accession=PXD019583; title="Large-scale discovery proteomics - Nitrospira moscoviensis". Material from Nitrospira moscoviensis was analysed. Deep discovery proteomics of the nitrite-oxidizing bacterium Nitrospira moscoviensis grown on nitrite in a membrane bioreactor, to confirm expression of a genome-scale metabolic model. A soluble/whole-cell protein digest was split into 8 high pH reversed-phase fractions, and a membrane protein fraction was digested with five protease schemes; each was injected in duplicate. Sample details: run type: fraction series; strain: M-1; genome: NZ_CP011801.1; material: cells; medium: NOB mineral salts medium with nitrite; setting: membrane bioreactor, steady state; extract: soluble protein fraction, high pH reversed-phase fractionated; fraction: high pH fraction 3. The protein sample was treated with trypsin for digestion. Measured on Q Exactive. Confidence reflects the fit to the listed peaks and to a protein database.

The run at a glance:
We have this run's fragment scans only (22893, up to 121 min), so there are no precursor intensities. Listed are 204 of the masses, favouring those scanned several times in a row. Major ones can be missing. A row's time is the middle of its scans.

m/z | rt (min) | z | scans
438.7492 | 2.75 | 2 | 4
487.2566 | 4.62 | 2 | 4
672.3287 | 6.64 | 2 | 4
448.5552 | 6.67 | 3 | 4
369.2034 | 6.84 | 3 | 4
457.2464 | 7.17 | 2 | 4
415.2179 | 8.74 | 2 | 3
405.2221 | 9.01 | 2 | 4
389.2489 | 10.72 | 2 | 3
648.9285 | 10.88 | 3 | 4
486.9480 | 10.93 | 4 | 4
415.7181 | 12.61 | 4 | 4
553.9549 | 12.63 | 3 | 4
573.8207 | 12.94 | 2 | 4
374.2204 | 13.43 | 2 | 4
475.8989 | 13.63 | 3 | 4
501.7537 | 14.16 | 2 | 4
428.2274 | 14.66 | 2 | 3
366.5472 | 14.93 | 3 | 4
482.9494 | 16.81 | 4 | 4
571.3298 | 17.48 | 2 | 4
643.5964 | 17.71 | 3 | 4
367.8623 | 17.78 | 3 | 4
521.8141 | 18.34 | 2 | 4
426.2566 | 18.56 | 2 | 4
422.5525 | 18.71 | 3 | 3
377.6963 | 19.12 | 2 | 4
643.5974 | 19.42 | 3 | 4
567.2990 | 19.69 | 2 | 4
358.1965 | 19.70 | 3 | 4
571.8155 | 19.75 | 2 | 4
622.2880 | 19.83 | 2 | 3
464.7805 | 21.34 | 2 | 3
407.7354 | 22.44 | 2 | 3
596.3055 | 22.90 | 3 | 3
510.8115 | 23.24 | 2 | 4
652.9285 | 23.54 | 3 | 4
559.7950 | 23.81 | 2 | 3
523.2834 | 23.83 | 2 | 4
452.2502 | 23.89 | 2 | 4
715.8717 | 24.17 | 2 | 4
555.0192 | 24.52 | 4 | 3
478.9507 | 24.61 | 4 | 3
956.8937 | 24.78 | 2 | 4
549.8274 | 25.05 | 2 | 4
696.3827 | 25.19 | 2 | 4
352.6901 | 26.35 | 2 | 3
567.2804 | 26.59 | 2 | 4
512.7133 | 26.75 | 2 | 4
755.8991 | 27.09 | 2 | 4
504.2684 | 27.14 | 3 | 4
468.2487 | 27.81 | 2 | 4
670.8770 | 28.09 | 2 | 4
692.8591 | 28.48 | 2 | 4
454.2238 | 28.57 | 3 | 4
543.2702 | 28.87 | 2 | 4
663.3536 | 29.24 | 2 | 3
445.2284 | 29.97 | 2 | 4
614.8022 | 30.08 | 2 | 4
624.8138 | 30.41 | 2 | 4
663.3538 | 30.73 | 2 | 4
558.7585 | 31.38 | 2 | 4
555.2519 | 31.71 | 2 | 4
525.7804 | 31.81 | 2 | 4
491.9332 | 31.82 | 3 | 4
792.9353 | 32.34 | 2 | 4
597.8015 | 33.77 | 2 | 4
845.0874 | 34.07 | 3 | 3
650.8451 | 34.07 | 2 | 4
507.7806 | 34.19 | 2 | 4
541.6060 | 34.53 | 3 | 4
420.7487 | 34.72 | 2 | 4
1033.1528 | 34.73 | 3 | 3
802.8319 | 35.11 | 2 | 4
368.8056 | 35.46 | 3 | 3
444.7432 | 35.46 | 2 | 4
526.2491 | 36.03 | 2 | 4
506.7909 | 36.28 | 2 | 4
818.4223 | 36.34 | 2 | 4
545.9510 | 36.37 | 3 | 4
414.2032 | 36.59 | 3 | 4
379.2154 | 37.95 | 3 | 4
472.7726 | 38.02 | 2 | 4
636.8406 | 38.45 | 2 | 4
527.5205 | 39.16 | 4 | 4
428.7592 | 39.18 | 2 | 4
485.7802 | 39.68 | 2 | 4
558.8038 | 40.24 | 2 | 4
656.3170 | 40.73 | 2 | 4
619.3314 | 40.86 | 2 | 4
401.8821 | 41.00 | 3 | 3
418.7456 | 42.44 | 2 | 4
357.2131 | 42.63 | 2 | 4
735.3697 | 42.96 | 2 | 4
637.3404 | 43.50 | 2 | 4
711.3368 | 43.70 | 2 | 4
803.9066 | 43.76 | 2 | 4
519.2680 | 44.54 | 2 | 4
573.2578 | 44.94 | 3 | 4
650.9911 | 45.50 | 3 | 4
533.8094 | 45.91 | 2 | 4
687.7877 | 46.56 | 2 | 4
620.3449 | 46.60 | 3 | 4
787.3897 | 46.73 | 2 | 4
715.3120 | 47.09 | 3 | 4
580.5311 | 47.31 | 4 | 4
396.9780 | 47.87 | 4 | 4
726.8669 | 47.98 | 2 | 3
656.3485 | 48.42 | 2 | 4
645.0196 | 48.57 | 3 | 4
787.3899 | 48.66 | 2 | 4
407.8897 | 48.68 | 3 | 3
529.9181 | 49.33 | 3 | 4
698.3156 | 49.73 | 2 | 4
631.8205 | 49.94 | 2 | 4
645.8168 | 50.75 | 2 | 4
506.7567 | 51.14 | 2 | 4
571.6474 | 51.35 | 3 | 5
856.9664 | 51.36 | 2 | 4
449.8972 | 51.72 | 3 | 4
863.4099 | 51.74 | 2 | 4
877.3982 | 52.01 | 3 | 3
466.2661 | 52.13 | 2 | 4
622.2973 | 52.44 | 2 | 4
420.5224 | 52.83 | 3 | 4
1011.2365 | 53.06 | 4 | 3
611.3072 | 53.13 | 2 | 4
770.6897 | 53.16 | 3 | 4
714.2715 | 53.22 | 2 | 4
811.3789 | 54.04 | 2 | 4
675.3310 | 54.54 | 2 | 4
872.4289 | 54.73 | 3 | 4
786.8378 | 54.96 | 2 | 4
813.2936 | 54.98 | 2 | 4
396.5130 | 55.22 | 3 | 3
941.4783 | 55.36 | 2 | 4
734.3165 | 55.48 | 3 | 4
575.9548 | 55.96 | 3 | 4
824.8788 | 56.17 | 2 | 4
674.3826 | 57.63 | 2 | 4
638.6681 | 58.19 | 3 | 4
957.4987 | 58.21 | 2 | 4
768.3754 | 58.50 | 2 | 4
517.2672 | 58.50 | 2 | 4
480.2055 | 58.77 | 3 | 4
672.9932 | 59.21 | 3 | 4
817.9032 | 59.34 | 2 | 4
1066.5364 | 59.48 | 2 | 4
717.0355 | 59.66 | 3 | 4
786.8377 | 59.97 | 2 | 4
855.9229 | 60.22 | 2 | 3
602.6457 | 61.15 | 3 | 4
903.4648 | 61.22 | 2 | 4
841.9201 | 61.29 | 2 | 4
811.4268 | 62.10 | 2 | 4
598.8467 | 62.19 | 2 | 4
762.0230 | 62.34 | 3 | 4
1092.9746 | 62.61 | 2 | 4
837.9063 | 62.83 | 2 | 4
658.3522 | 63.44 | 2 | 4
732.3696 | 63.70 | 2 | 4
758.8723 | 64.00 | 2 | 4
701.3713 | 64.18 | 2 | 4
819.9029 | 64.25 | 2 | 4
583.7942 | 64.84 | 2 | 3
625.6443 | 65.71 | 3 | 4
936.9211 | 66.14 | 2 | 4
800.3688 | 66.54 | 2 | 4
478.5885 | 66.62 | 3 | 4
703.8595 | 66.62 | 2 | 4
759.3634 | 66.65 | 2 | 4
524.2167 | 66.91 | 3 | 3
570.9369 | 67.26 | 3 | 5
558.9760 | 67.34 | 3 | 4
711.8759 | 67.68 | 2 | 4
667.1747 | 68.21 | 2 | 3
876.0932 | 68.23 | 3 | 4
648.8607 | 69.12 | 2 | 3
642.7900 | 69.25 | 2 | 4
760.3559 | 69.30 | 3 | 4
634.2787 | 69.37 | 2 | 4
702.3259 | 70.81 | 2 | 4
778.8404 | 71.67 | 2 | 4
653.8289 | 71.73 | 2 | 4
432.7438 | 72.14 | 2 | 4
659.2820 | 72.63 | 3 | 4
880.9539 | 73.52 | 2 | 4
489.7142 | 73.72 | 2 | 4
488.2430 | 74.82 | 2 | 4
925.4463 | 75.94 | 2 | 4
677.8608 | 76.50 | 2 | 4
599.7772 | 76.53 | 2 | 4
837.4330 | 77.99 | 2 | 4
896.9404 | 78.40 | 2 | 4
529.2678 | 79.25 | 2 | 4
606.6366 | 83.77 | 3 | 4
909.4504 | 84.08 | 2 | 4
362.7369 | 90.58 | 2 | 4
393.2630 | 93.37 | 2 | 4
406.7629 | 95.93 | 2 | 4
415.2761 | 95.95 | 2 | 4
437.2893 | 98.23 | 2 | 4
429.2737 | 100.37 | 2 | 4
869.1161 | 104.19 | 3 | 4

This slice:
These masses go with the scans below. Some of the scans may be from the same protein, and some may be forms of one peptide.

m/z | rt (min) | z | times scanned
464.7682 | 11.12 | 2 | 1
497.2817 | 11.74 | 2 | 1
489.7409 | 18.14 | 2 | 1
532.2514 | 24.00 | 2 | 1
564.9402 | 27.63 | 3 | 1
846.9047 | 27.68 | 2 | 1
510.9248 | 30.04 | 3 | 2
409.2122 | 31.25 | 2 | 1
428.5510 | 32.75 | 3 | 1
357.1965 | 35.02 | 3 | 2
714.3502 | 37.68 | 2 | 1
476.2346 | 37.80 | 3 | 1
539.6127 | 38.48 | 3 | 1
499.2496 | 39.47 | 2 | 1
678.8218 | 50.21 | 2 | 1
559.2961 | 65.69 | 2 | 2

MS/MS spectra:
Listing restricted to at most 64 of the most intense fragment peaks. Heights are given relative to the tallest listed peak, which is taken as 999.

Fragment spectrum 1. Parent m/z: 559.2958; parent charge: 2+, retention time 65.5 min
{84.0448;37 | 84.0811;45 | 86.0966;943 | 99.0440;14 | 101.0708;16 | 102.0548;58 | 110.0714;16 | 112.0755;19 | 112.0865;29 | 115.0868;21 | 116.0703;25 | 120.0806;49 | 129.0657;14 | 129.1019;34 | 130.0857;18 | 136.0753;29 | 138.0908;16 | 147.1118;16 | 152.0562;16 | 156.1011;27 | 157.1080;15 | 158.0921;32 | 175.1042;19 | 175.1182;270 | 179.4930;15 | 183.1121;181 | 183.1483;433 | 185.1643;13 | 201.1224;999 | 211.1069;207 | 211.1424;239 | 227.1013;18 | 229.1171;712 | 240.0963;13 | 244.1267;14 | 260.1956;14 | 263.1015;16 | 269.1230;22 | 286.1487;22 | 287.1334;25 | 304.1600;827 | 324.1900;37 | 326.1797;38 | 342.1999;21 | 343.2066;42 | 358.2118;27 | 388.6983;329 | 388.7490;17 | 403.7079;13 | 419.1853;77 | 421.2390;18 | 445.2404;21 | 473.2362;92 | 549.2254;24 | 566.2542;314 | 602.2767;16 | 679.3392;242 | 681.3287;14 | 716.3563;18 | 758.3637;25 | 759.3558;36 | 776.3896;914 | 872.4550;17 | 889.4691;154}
Top candidate: EVLPLFDER (confidence 99%)
Protein: Putative CRISPR-associated protein Cas8a1/Csx13 (NITMOv2_1505, A0A0K2GAE4)
Ions assigned:
84.0448	imm(E-H2O)
86.0966	imm(L/I)
102.0548	a(1)
112.0865	imm(R-NH3)
120.0806	imm(F)
157.1080	y(1)-H2O
158.0921	y(1)-NH3
175.1182	y(1)
183.1483	int(LP-CO)
201.1224	a(2)
211.1069	b(2)-H2O
211.1424	int(LP)
229.1171	b(2)
263.1015	int(FD)
286.1487	y(2)-H2O
287.1334	y(2)-NH3
304.1600	y(2)
324.1900	b(3)-H2O
342.1999	b(3)
358.2118	int(PLF)
388.6983	y(6)^2+
419.1853	y(3)
421.2390	b(4)-H2O
445.2404	y(7)^2+
473.2362	int(PLFD)
549.2254	y(4)-NH3
566.2542	y(4)
602.2767	int(PLFDE)
679.3392	y(5)
759.3558	y(6)-NH3
776.3896	y(6)
872.4550	y(7)-NH3
889.4691	y(7)

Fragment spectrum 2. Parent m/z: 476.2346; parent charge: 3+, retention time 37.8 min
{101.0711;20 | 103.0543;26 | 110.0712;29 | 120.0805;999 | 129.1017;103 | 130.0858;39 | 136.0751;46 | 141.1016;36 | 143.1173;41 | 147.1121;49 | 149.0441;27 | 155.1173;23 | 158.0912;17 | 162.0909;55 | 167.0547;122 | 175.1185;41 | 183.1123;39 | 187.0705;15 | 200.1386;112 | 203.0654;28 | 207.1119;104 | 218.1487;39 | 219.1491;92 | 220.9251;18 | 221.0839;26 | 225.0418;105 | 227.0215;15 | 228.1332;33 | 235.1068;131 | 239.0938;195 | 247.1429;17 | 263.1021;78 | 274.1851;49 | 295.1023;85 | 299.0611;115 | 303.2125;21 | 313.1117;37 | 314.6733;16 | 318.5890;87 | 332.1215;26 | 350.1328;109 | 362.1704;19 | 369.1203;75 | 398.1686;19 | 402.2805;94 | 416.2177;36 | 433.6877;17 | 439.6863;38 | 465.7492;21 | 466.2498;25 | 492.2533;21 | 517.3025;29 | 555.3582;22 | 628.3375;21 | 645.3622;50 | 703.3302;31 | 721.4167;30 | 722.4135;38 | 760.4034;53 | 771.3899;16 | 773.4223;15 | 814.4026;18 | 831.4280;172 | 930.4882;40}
Top candidate: FSDFVADQDVRK (confidence 99%)
Protein: Putative CRISPR-associated protein Cas8a1/Csx13 (NITMOv2_1505, A0A0K2GAE4)
Ions assigned:
101.0711	imm(Q)
120.0805	imm(F)
129.1017	y(1)-H2O
130.0858	y(1)-NH3
147.1121	y(1)
187.0705	int(AD)
203.0654	int(SD)
207.1119	a(2)
219.1491	int(FV-CO)
235.1068	b(2)
247.1429	int(FV)
263.1021	int(DF)
303.2125	y(2)
314.6733	y(5)-NH3^2+
332.1215	b(3)-H2O
350.1328	b(3)
362.1704	int(DFV)
402.2805	y(3)
416.2177	y(7)^2+
465.7492	y(8)^2+
466.2498	y(8)^2+ iso1
517.3025	y(4)
628.3375	y(5)-NH3
645.3622	y(5)
814.4026	y(7)-NH3
831.4280	y(7)
930.4882	y(8)

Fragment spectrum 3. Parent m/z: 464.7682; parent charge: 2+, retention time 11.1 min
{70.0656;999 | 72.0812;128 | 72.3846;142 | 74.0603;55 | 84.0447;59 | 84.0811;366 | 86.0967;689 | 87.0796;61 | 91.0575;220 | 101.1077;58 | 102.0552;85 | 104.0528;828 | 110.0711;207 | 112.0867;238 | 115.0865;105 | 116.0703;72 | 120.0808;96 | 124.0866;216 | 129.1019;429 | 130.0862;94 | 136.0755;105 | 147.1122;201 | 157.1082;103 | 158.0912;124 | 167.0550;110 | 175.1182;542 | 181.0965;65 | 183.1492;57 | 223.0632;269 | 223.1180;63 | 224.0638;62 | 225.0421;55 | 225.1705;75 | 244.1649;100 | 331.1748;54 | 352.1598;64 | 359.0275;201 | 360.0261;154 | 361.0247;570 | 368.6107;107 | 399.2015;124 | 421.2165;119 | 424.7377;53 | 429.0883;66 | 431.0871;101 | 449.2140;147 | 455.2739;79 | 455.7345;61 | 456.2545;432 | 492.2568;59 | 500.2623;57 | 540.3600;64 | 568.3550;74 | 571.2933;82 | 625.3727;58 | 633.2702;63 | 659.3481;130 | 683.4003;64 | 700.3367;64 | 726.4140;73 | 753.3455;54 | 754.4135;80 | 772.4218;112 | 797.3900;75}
Top candidate: RLGQLGER (confidence 99%)
Protein: Putative CRISPR-associated protein Cas8a1/Csx13 (NITMOv2_1505, A0A0K2GAE4)
Ions assigned:
84.0447	imm(E-H2O)
86.0967	imm(L/I)
102.0552	imm(E)
112.0867	imm(R-NH3)
157.1082	y(1)-H2O
158.0912	y(1)-NH3
175.1182	y(1)
455.2739	b(4)
456.2545	prec-NH3^2+
540.3600	a(5)
568.3550	b(5)
625.3727	b(6)
659.3481	y(6)
754.4135	b(7)
772.4218	y(7)

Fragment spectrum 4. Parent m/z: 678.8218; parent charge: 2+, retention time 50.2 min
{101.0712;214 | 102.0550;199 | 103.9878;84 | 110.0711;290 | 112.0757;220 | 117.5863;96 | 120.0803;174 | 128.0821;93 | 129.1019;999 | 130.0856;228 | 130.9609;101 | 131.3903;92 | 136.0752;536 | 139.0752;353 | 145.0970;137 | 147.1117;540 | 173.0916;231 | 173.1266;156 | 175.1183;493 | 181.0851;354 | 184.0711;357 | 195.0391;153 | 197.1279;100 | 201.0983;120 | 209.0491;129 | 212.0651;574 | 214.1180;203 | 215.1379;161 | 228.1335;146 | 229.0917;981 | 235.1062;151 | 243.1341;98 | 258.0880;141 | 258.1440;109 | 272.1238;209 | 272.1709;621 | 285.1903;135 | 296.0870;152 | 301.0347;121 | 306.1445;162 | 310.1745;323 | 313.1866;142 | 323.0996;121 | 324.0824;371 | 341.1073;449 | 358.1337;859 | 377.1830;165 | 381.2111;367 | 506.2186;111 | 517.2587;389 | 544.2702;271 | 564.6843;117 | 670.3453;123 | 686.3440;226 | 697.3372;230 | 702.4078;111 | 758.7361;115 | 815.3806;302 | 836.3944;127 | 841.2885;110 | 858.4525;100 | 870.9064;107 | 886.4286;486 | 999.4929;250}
Top candidate: NNELAEAAYAYK (confidence 99%)
Protein: Uncharacterized protein (NITMOv2_0555, A0A0K2G7P9)
Ions assigned:
102.0550	imm(E)
129.1019	y(1)-H2O
130.0856	y(1)-NH3
136.0752	imm(Y)
147.1117	y(1)
201.0983	a(2)
212.0651	b(2)-NH3
229.0917	b(2)
272.1238	int(AEA)
306.1445	int(AAY)
310.1745	y(2)
341.1073	b(3)-NH3
358.1337	b(3)
381.2111	y(3)
544.2702	y(4)
686.3440	y(6)
815.3806	y(7)
886.4286	y(8)

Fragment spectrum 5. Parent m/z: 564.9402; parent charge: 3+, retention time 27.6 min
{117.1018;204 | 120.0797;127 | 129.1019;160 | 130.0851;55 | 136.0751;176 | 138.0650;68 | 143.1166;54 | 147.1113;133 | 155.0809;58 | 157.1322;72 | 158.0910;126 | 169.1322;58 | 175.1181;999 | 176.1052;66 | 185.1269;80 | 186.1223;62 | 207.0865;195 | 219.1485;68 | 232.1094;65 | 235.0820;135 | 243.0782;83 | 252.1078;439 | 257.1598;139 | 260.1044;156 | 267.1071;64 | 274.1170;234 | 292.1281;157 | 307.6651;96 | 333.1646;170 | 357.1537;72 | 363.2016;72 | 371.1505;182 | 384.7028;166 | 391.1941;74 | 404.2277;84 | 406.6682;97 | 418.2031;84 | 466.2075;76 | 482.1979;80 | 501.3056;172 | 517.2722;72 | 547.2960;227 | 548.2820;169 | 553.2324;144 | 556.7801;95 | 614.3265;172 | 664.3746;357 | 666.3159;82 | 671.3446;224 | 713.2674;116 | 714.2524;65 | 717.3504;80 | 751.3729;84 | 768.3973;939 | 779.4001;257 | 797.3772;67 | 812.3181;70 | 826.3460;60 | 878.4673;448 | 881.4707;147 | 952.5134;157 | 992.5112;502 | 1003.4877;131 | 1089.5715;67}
Top candidate: VC[Carbamidomethyl]SQEHALPGPVQDR (confidence 99%)
Protein: Uncharacterized protein (NITMOv2_0261, A0A0K2G6Z1)
Ions assigned:
158.0910	y(1)-NH3
175.1181	y(1)
232.1094	a(2)
260.1044	b(2)
307.6651	y(5)^2+
371.1505	b(6)^2+
384.7028	y(7)^2+
406.6682	b(7)^2+
418.2031	y(3)
482.1979	int(SQEH)
517.2722	y(4)
614.3265	y(5)
671.3446	y(6)
717.3504	y(13)^2+
751.3729	y(7)-NH3
768.3973	y(7)
797.3772	y(14)^2+
881.4707	y(8)
952.5134	y(9)
1089.5715	y(10)

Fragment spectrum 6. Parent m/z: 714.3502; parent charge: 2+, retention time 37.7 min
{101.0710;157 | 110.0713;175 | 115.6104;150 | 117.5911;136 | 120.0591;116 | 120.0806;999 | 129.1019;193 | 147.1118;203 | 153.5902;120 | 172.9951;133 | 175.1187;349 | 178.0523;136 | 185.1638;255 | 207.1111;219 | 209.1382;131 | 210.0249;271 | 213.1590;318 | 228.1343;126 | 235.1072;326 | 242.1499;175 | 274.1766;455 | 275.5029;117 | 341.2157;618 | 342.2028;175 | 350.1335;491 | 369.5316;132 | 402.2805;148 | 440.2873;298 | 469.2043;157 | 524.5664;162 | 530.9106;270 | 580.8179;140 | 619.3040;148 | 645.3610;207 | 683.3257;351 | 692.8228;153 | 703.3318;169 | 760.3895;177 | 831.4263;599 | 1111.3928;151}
Top candidate: FSDFVADQDVRK via the M+1 peak (confidence 99%)
Protein: Putative CRISPR-associated protein Cas8a1/Csx13 (NITMOv2_1505, A0A0K2GAE4)
Ions assigned:
101.0710	imm(Q)
120.0806	imm(F)
129.1019	y(1)-H2O
147.1118	y(1)
207.1111	a(2)
235.1072	b(2)
350.1335	b(3)
402.2805	y(3)
645.3610	y(5)
760.3895	y(6)
831.4263	y(7)

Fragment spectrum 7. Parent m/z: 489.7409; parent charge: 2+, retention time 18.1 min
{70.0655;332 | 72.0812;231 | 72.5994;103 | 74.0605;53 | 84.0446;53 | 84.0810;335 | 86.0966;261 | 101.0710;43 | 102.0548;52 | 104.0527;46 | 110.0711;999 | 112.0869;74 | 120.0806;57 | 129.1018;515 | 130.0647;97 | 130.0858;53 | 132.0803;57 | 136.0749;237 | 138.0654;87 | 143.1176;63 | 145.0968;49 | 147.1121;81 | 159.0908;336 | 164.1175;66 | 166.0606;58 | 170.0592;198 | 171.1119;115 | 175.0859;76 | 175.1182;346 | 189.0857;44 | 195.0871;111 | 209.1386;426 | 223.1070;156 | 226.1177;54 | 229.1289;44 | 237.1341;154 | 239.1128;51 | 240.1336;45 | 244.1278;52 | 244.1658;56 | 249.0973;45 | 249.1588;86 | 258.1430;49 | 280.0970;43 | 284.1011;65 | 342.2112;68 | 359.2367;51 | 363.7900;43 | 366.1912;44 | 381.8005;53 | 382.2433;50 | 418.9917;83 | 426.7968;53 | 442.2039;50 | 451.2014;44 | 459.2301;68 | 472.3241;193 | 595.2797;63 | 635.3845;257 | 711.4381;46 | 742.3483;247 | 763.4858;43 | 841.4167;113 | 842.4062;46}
Top candidate: HVFQYER (confidence 98%)
Protein: Putative CRISPR-associated protein Cas8a1/Csx13 (NITMOv2_1505, A0A0K2GAE4)
Ions assigned:
72.0812	imm(V)
84.0446	imm(E-H2O)
101.0710	imm(Q)
102.0548	imm(E)
110.0711	imm(H)
112.0869	imm(R-NH3)
120.0806	imm(F)
136.0749	imm(Y)
175.1182	y(1)
209.1386	a(2)
237.1341	b(2)
366.1912	b(3)-H2O
595.2797	y(4)
742.3483	y(5)
841.4167	y(6)

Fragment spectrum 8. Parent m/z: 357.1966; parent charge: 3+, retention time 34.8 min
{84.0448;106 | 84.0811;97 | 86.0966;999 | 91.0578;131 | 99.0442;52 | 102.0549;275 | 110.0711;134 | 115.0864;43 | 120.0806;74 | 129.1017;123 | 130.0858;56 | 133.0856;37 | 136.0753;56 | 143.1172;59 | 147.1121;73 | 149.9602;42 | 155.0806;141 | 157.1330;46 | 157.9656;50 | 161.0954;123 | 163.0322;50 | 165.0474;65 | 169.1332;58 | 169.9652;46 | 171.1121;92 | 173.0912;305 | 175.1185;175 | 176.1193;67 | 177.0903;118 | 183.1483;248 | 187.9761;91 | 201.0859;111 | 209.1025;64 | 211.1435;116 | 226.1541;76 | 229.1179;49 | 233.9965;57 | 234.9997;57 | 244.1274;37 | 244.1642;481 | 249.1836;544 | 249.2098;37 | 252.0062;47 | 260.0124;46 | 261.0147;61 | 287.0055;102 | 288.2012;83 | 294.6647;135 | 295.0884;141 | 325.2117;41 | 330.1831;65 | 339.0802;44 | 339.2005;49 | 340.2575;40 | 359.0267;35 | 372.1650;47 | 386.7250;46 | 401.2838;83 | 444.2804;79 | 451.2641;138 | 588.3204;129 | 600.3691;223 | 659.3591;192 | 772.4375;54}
Top candidate: AEPLAHYLR (confidence 99%)
Protein: Precorrin-6Y C(5,15)-methyltransferase (Decarboxylating) (cobL, A0A0K2GAP8)
Ions assigned:
84.0448	imm(E-H2O)
86.0966	imm(L/I)
102.0549	imm(E)
110.0711	imm(H)
136.0753	imm(Y)
173.0912	a(2)
175.1185	y(1)
201.0859	b(2)
288.2012	y(2)
294.6647	y(4)^2+
330.1831	y(5)^2+
372.1650	int(AHY)
386.7250	y(6)^2+
451.2641	y(3)
588.3204	y(4)
659.3591	y(5)
772.4375	y(6)

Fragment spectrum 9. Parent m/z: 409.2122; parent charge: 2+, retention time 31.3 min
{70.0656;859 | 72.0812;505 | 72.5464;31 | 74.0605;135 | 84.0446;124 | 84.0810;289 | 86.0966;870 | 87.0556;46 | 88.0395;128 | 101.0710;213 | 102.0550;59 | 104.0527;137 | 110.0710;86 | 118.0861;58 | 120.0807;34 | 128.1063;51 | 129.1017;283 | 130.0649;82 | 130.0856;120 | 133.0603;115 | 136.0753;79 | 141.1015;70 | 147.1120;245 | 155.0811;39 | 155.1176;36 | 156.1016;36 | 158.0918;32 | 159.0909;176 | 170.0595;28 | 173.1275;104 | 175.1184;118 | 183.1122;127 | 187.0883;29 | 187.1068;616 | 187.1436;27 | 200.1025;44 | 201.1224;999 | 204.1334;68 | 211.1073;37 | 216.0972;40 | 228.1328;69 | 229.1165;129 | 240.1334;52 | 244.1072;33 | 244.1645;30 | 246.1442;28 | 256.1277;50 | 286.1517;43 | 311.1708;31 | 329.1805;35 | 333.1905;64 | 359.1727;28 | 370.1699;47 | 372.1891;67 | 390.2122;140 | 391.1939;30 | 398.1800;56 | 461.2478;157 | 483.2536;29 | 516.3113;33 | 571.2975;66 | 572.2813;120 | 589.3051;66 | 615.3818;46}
Top candidate: DLQAGWK (confidence 99%)
Protein: Putative CRISPR-associated protein Cas8a1/Csx13 (NITMOv2_1505, A0A0K2GAE4)
Ions assigned:
84.0446	imm(Q-NH3)
84.0810	imm(K-NH3)
86.0966	imm(L/I)
88.0395	a(1)
101.0710	imm(Q)
129.1017	y(1)-H2O
130.0856	y(1)-NH3
147.1120	y(1)
159.0909	imm(W)
201.1224	a(2)
211.1073	b(2)-H2O
229.1165	b(2)
329.1805	a(3)
333.1905	y(2)
390.2122	y(3)
461.2478	y(4)
572.2813	y(5)-NH3
589.3051	y(5)

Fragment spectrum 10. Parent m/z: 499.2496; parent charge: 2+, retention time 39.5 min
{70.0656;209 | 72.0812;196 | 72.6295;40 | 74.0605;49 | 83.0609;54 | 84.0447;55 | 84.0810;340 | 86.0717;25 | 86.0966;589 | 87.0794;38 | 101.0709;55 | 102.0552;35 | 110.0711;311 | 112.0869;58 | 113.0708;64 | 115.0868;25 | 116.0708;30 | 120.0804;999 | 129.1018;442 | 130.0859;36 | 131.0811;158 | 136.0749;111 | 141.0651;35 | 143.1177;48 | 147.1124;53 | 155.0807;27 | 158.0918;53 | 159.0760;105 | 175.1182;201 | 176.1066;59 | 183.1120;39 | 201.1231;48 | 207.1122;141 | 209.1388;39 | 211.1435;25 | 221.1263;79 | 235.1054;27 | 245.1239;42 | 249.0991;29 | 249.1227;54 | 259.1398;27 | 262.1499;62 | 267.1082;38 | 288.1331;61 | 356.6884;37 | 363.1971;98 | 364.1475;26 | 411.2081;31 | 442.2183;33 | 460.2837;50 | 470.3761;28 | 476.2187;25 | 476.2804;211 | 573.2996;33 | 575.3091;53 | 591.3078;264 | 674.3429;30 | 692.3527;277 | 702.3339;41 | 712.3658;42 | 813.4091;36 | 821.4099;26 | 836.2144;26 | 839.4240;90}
Top candidate: ASFTDLTSR (confidence 99%)
Protein: Putative CRISPR-associated protein Cas8a1/Csx13 (NITMOv2_1505, A0A0K2GAE4)
Ions assigned:
74.0605	imm(T)
86.0966	imm(L/I)
112.0869	imm(R-NH3)
120.0804	imm(F)
131.0811	a(2)
141.0651	b(2)-H2O
158.0918	y(1)-NH3
159.0760	b(2)
175.1182	y(1)
207.1122	int(SF-CO)
221.1263	int(FT-CO)
235.1054	int(SF)
245.1239	y(2)-NH3
249.1227	int(FT)
262.1499	y(2)
288.1331	b(3)-H2O
363.1971	y(3)
364.1475	int(FTD)
411.2081	y(7)-H2O^2+
476.2804	y(4)
573.2996	y(5)-H2O
591.3078	y(5)
674.3429	y(6)-H2O
692.3527	y(6)
821.4099	y(7)-H2O
839.4240	y(7)

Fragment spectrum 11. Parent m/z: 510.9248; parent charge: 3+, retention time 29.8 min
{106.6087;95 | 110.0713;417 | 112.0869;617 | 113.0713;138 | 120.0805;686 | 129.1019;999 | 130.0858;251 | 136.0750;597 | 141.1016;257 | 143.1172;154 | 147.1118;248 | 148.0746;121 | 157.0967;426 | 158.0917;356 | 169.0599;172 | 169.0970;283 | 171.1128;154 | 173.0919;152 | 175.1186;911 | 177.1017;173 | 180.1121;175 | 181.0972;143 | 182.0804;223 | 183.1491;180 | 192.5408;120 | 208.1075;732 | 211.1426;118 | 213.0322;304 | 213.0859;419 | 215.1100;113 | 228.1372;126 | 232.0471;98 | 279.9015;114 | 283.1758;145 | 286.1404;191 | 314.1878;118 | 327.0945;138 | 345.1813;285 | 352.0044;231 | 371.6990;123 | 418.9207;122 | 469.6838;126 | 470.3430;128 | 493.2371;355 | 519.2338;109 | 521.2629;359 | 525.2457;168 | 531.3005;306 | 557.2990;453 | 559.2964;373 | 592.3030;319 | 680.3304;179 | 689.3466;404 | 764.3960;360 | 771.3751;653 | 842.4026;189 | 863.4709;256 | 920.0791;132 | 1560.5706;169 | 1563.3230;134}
Top candidate: RGPTFPDAPASSTAR (confidence 90%)
Protein: Uncharacterized protein (NITMOv2_0261, A0A0K2G6Z1)
Ions assigned:
112.0869	imm(R-NH3)
120.0805	imm(F)
158.0917	y(1)-NH3
175.1186	y(1)
345.1813	y(7)^2+
521.2629	y(5)
531.3005	a(5)
559.2964	b(5)
592.3030	y(6)
771.3751	b(7)

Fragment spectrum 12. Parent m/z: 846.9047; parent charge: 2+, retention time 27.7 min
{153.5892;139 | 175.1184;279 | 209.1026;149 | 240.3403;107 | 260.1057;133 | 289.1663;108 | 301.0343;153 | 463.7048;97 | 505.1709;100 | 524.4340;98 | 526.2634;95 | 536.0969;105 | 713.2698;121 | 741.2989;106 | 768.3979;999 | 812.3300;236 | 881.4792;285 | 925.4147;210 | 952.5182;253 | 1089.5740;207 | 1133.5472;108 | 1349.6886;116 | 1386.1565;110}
Same neutral mass as scan 5, in a different charge state and at about the same time. Shared peaks include that scan's b(2), y(1), y(7), y(8), y(9) and y(10).
Top candidate: VC[Carbamidomethyl]SQEHALPGPVQDR (confidence 90%)
Protein: Uncharacterized protein (NITMOv2_0261, A0A0K2G6Z1)
Ions assigned:
175.1184	y(1)
209.1026	int(HA)
260.1057	b(2)
505.1709	int(C[Carbamidomethyl]SQE)
741.2989	b(6)
768.3979	y(7)
812.3300	b(7)
881.4792	y(8)
925.4147	b(8)
952.5182	y(9)
1089.5740	y(10)

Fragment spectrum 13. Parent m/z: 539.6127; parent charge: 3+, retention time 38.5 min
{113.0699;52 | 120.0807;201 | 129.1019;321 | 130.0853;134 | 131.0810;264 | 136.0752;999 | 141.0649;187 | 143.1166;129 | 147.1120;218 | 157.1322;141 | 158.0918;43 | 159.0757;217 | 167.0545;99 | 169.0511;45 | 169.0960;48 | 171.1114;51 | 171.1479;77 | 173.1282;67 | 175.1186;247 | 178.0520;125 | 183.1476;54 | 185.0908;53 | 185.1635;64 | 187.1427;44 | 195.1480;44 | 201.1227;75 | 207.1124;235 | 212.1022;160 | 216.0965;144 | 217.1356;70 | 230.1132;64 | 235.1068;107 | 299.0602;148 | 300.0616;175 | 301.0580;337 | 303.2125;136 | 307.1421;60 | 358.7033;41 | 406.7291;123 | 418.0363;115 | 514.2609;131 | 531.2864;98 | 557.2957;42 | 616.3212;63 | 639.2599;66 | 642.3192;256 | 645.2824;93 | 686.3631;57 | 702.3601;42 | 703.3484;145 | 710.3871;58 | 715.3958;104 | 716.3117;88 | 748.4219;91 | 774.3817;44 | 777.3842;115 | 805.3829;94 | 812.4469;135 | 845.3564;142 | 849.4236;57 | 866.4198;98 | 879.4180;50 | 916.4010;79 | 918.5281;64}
Top candidate: RLEDQYPPLEASAK (confidence 85%); alternatively something else (confidence 15%)
Protein: site-specific DNA-methyltransferase (adenine-specific) (NITMOv2_1966, A0A0K2GBQ7)
Ions assigned:
129.1019	y(1)-H2O
130.0853	y(1)-NH3
136.0752	imm(Y)
147.1120	y(1)
201.1227	y(2)-NH3
212.1022	int(ASA-H2O)
230.1132	int(ASA)
406.7291	y(8)^2+
514.2609	b(4)
642.3192	b(5)
715.3958	y(7)
777.3842	a(6)
805.3829	b(6)
812.4469	y(8)

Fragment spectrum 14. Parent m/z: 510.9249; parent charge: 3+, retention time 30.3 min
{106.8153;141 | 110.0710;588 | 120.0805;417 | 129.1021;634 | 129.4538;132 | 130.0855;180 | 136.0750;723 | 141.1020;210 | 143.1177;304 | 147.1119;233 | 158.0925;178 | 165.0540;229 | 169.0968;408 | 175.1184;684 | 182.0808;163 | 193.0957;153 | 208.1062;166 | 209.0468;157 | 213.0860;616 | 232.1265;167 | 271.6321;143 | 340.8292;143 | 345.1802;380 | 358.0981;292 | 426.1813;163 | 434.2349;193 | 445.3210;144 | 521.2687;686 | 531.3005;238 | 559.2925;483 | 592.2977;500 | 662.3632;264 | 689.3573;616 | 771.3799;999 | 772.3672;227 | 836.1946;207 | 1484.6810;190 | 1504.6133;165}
Same precursor as scan 11 and at about the same time. The peaks in common include that scan's b(5), b(7), y(1), y(5), y(6) and y(7)^2+.
Top candidate: RGPTFPDAPASSTAR (confidence 99%)
Protein: Uncharacterized protein (NITMOv2_0261, A0A0K2G6Z1)
Ions assigned:
120.0805	imm(F)
141.1020	int(AP-CO)
158.0925	y(1)-NH3
169.0968	int(AP)
175.1184	y(1)
213.0860	int(PD)
345.1802	y(7)^2+
434.2349	y(4)
521.2687	y(5)
531.3005	a(5)
559.2925	b(5)
592.2977	y(6)
689.3573	y(7)
771.3799	b(7)

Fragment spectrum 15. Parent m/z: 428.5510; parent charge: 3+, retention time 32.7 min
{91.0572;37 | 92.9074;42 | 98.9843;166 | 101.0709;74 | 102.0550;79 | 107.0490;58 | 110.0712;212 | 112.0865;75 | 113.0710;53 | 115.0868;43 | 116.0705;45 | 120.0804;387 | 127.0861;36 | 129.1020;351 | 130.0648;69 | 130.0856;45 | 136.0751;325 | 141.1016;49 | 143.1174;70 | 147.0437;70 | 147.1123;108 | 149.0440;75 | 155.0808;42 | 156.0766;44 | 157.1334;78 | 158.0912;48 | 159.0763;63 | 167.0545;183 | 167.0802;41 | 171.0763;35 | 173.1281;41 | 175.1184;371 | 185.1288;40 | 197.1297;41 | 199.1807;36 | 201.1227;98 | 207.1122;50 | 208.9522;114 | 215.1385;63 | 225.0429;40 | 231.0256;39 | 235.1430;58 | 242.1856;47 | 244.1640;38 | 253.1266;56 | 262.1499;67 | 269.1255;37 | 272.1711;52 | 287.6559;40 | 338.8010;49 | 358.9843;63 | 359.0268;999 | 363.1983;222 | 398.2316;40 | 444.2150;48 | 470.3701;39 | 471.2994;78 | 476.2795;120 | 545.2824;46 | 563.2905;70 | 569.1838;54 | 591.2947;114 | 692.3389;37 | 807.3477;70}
Top candidate: ERASFTDLTSR via the M+1 peak (confidence 99%)
Protein: Putative CRISPR-associated protein Cas8a1/Csx13 (NITMOv2_1505, A0A0K2GAE4)
Ions assigned:
102.0550	a(1)
112.0865	imm(R-NH3)
120.0804	imm(F)
158.0912	y(1)-NH3
175.1184	y(1)
262.1499	y(2)
269.1255	b(2)-NH3
363.1983	y(3)
444.2150	b(4)
476.2795	y(4)
563.2905	a(5)
591.2947	b(5)
692.3389	b(6)
807.3477	b(7)

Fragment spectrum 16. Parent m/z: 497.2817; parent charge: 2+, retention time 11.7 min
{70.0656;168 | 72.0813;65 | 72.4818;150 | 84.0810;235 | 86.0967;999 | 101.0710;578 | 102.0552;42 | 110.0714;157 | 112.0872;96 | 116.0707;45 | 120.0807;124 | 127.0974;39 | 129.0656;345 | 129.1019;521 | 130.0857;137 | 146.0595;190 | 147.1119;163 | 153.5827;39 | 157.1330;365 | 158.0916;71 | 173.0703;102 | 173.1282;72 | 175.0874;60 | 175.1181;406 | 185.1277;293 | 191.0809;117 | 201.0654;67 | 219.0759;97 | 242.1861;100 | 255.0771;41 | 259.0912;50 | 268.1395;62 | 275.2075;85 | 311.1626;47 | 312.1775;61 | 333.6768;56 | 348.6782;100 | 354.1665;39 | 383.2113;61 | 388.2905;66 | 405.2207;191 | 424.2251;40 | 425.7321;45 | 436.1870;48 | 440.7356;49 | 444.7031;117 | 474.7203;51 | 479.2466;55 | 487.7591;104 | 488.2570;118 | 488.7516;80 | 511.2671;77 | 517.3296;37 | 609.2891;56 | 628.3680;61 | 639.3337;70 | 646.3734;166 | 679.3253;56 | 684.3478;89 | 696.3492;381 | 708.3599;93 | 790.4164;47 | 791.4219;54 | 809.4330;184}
Top candidate: LALGQQAHR (confidence 99%)
Protein: Uncharacterized protein (NITMOv2_0261, A0A0K2G6Z1)
Ions assigned:
86.0967	imm(L/I)
101.0710	imm(Q)
110.0714	imm(H)
112.0872	imm(R-NH3)
157.1330	a(2)
158.0916	y(1)-NH3
175.1181	y(1)
185.1277	b(2)
312.1775	y(2)
348.6782	y(6)^2+
383.2113	y(3)
405.2207	y(7)^2+
440.7356	y(8)^2+
511.2671	y(4)
639.3337	y(5)
679.3253	y(6)-NH3
696.3492	y(6)
809.4330	y(7)

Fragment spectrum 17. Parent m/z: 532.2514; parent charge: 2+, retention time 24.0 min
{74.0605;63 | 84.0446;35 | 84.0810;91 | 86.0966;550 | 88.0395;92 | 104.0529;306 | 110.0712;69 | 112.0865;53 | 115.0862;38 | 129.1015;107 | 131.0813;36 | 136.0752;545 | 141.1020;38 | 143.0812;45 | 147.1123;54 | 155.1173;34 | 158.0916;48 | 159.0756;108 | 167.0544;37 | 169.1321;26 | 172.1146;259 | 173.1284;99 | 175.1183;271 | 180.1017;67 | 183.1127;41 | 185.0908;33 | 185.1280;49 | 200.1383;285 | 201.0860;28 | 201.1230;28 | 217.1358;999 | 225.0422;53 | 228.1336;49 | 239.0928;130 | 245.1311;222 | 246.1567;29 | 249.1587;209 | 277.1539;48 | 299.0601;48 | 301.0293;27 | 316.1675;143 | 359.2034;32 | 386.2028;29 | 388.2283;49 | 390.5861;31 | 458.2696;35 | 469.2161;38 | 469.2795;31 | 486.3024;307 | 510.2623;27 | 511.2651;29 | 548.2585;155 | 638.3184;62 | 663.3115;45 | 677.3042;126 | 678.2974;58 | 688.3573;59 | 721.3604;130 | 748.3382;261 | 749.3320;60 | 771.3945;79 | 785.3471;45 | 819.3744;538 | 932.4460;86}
Top candidate: MLAAEC[Carbamidomethyl]GGVR (confidence 99%)
Protein: Exodeoxyribonuclease III Xth (NITMOv2_1379, A0A0K2GA03)
Ions assigned:
84.0446	imm(E-H2O)
86.0966	imm(L/I)
104.0529	imm(M)
112.0865	imm(R-NH3)
115.0862	int(AA-CO)
143.0812	int(AA)
158.0916	y(1)-NH3
175.1183	y(1)
185.1280	int(LA)
201.0860	int(AE)
217.1358	a(2)
245.1311	b(2)
316.1675	b(3)
388.2283	y(4)
548.2585	y(5)
677.3042	y(6)
748.3382	y(7)
819.3744	y(8)

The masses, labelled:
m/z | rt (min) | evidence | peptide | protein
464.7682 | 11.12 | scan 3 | RLGQLGER | Putative CRISPR-associated protein Cas8a1/Csx13 (A0A0K2GAE4)
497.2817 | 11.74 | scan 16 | LALGQQAHR | Uncharacterized protein (A0A0K2G6Z1)
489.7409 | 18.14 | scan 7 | HVFQYER | Putative CRISPR-associated protein Cas8a1/Csx13 (A0A0K2GAE4)
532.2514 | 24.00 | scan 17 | MLAAEC[Carbamidomethyl]GGVR | Exodeoxyribonuclease III Xth (A0A0K2GA03)
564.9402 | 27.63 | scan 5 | VC[Carbamidomethyl]SQEHALPGPVQDR | Uncharacterized protein (A0A0K2G6Z1)
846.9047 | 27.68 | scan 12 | VC[Carbamidomethyl]SQEHALPGPVQDR | Uncharacterized protein (A0A0K2G6Z1)
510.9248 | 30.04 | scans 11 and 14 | RGPTFPDAPASSTAR | Uncharacterized protein (A0A0K2G6Z1)
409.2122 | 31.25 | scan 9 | DLQAGWK | Putative CRISPR-associated protein Cas8a1/Csx13 (A0A0K2GAE4)
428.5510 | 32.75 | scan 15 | ERASFTDLTSR via the M+1 peak | Putative CRISPR-associated protein Cas8a1/Csx13 (A0A0K2GAE4)
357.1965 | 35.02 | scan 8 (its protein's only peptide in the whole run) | AEPLAHYLR | cobL (rests on one peptide)
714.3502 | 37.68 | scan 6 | FSDFVADQDVRK via the M+1 peak | Putative CRISPR-associated protein Cas8a1/Csx13 (A0A0K2GAE4)
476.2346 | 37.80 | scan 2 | FSDFVADQDVRK | Putative CRISPR-associated protein Cas8a1/Csx13 (A0A0K2GAE4)
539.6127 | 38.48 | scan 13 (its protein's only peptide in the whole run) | RLEDQYPPLEASAK | site-specific DNA-methyltransferase (adenine-specific) (A0A0K2GBQ7) (rests on one peptide)
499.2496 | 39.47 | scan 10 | ASFTDLTSR | Putative CRISPR-associated protein Cas8a1/Csx13 (A0A0K2GAE4)
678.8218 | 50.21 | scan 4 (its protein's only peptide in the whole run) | NNELAEAAYAYK | Uncharacterized protein (A0A0K2G7P9) (rests on one peptide)
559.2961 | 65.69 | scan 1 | EVLPLFDER | Putative CRISPR-associated protein Cas8a1/Csx13 (A0A0K2GAE4)

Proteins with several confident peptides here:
- Scans 1, 2, 3, 6, 7, 9, 10 and 15: 7 peptides of Putative CRISPR-associated protein Cas8a1/Csx13 (NITMOv2_1505, A0A0K2GAE4). These scans cover residues 342-360, 391-398, 402-412 and 447-462 of its 503 residues.
- Scans 5, 11, 12, 14 and 16: 3 peptides of Uncharacterized protein (NITMOv2_0261, A0A0K2G6Z1). These scans cover residues 47-61, 64-72 and 392-406 of its 425 residues.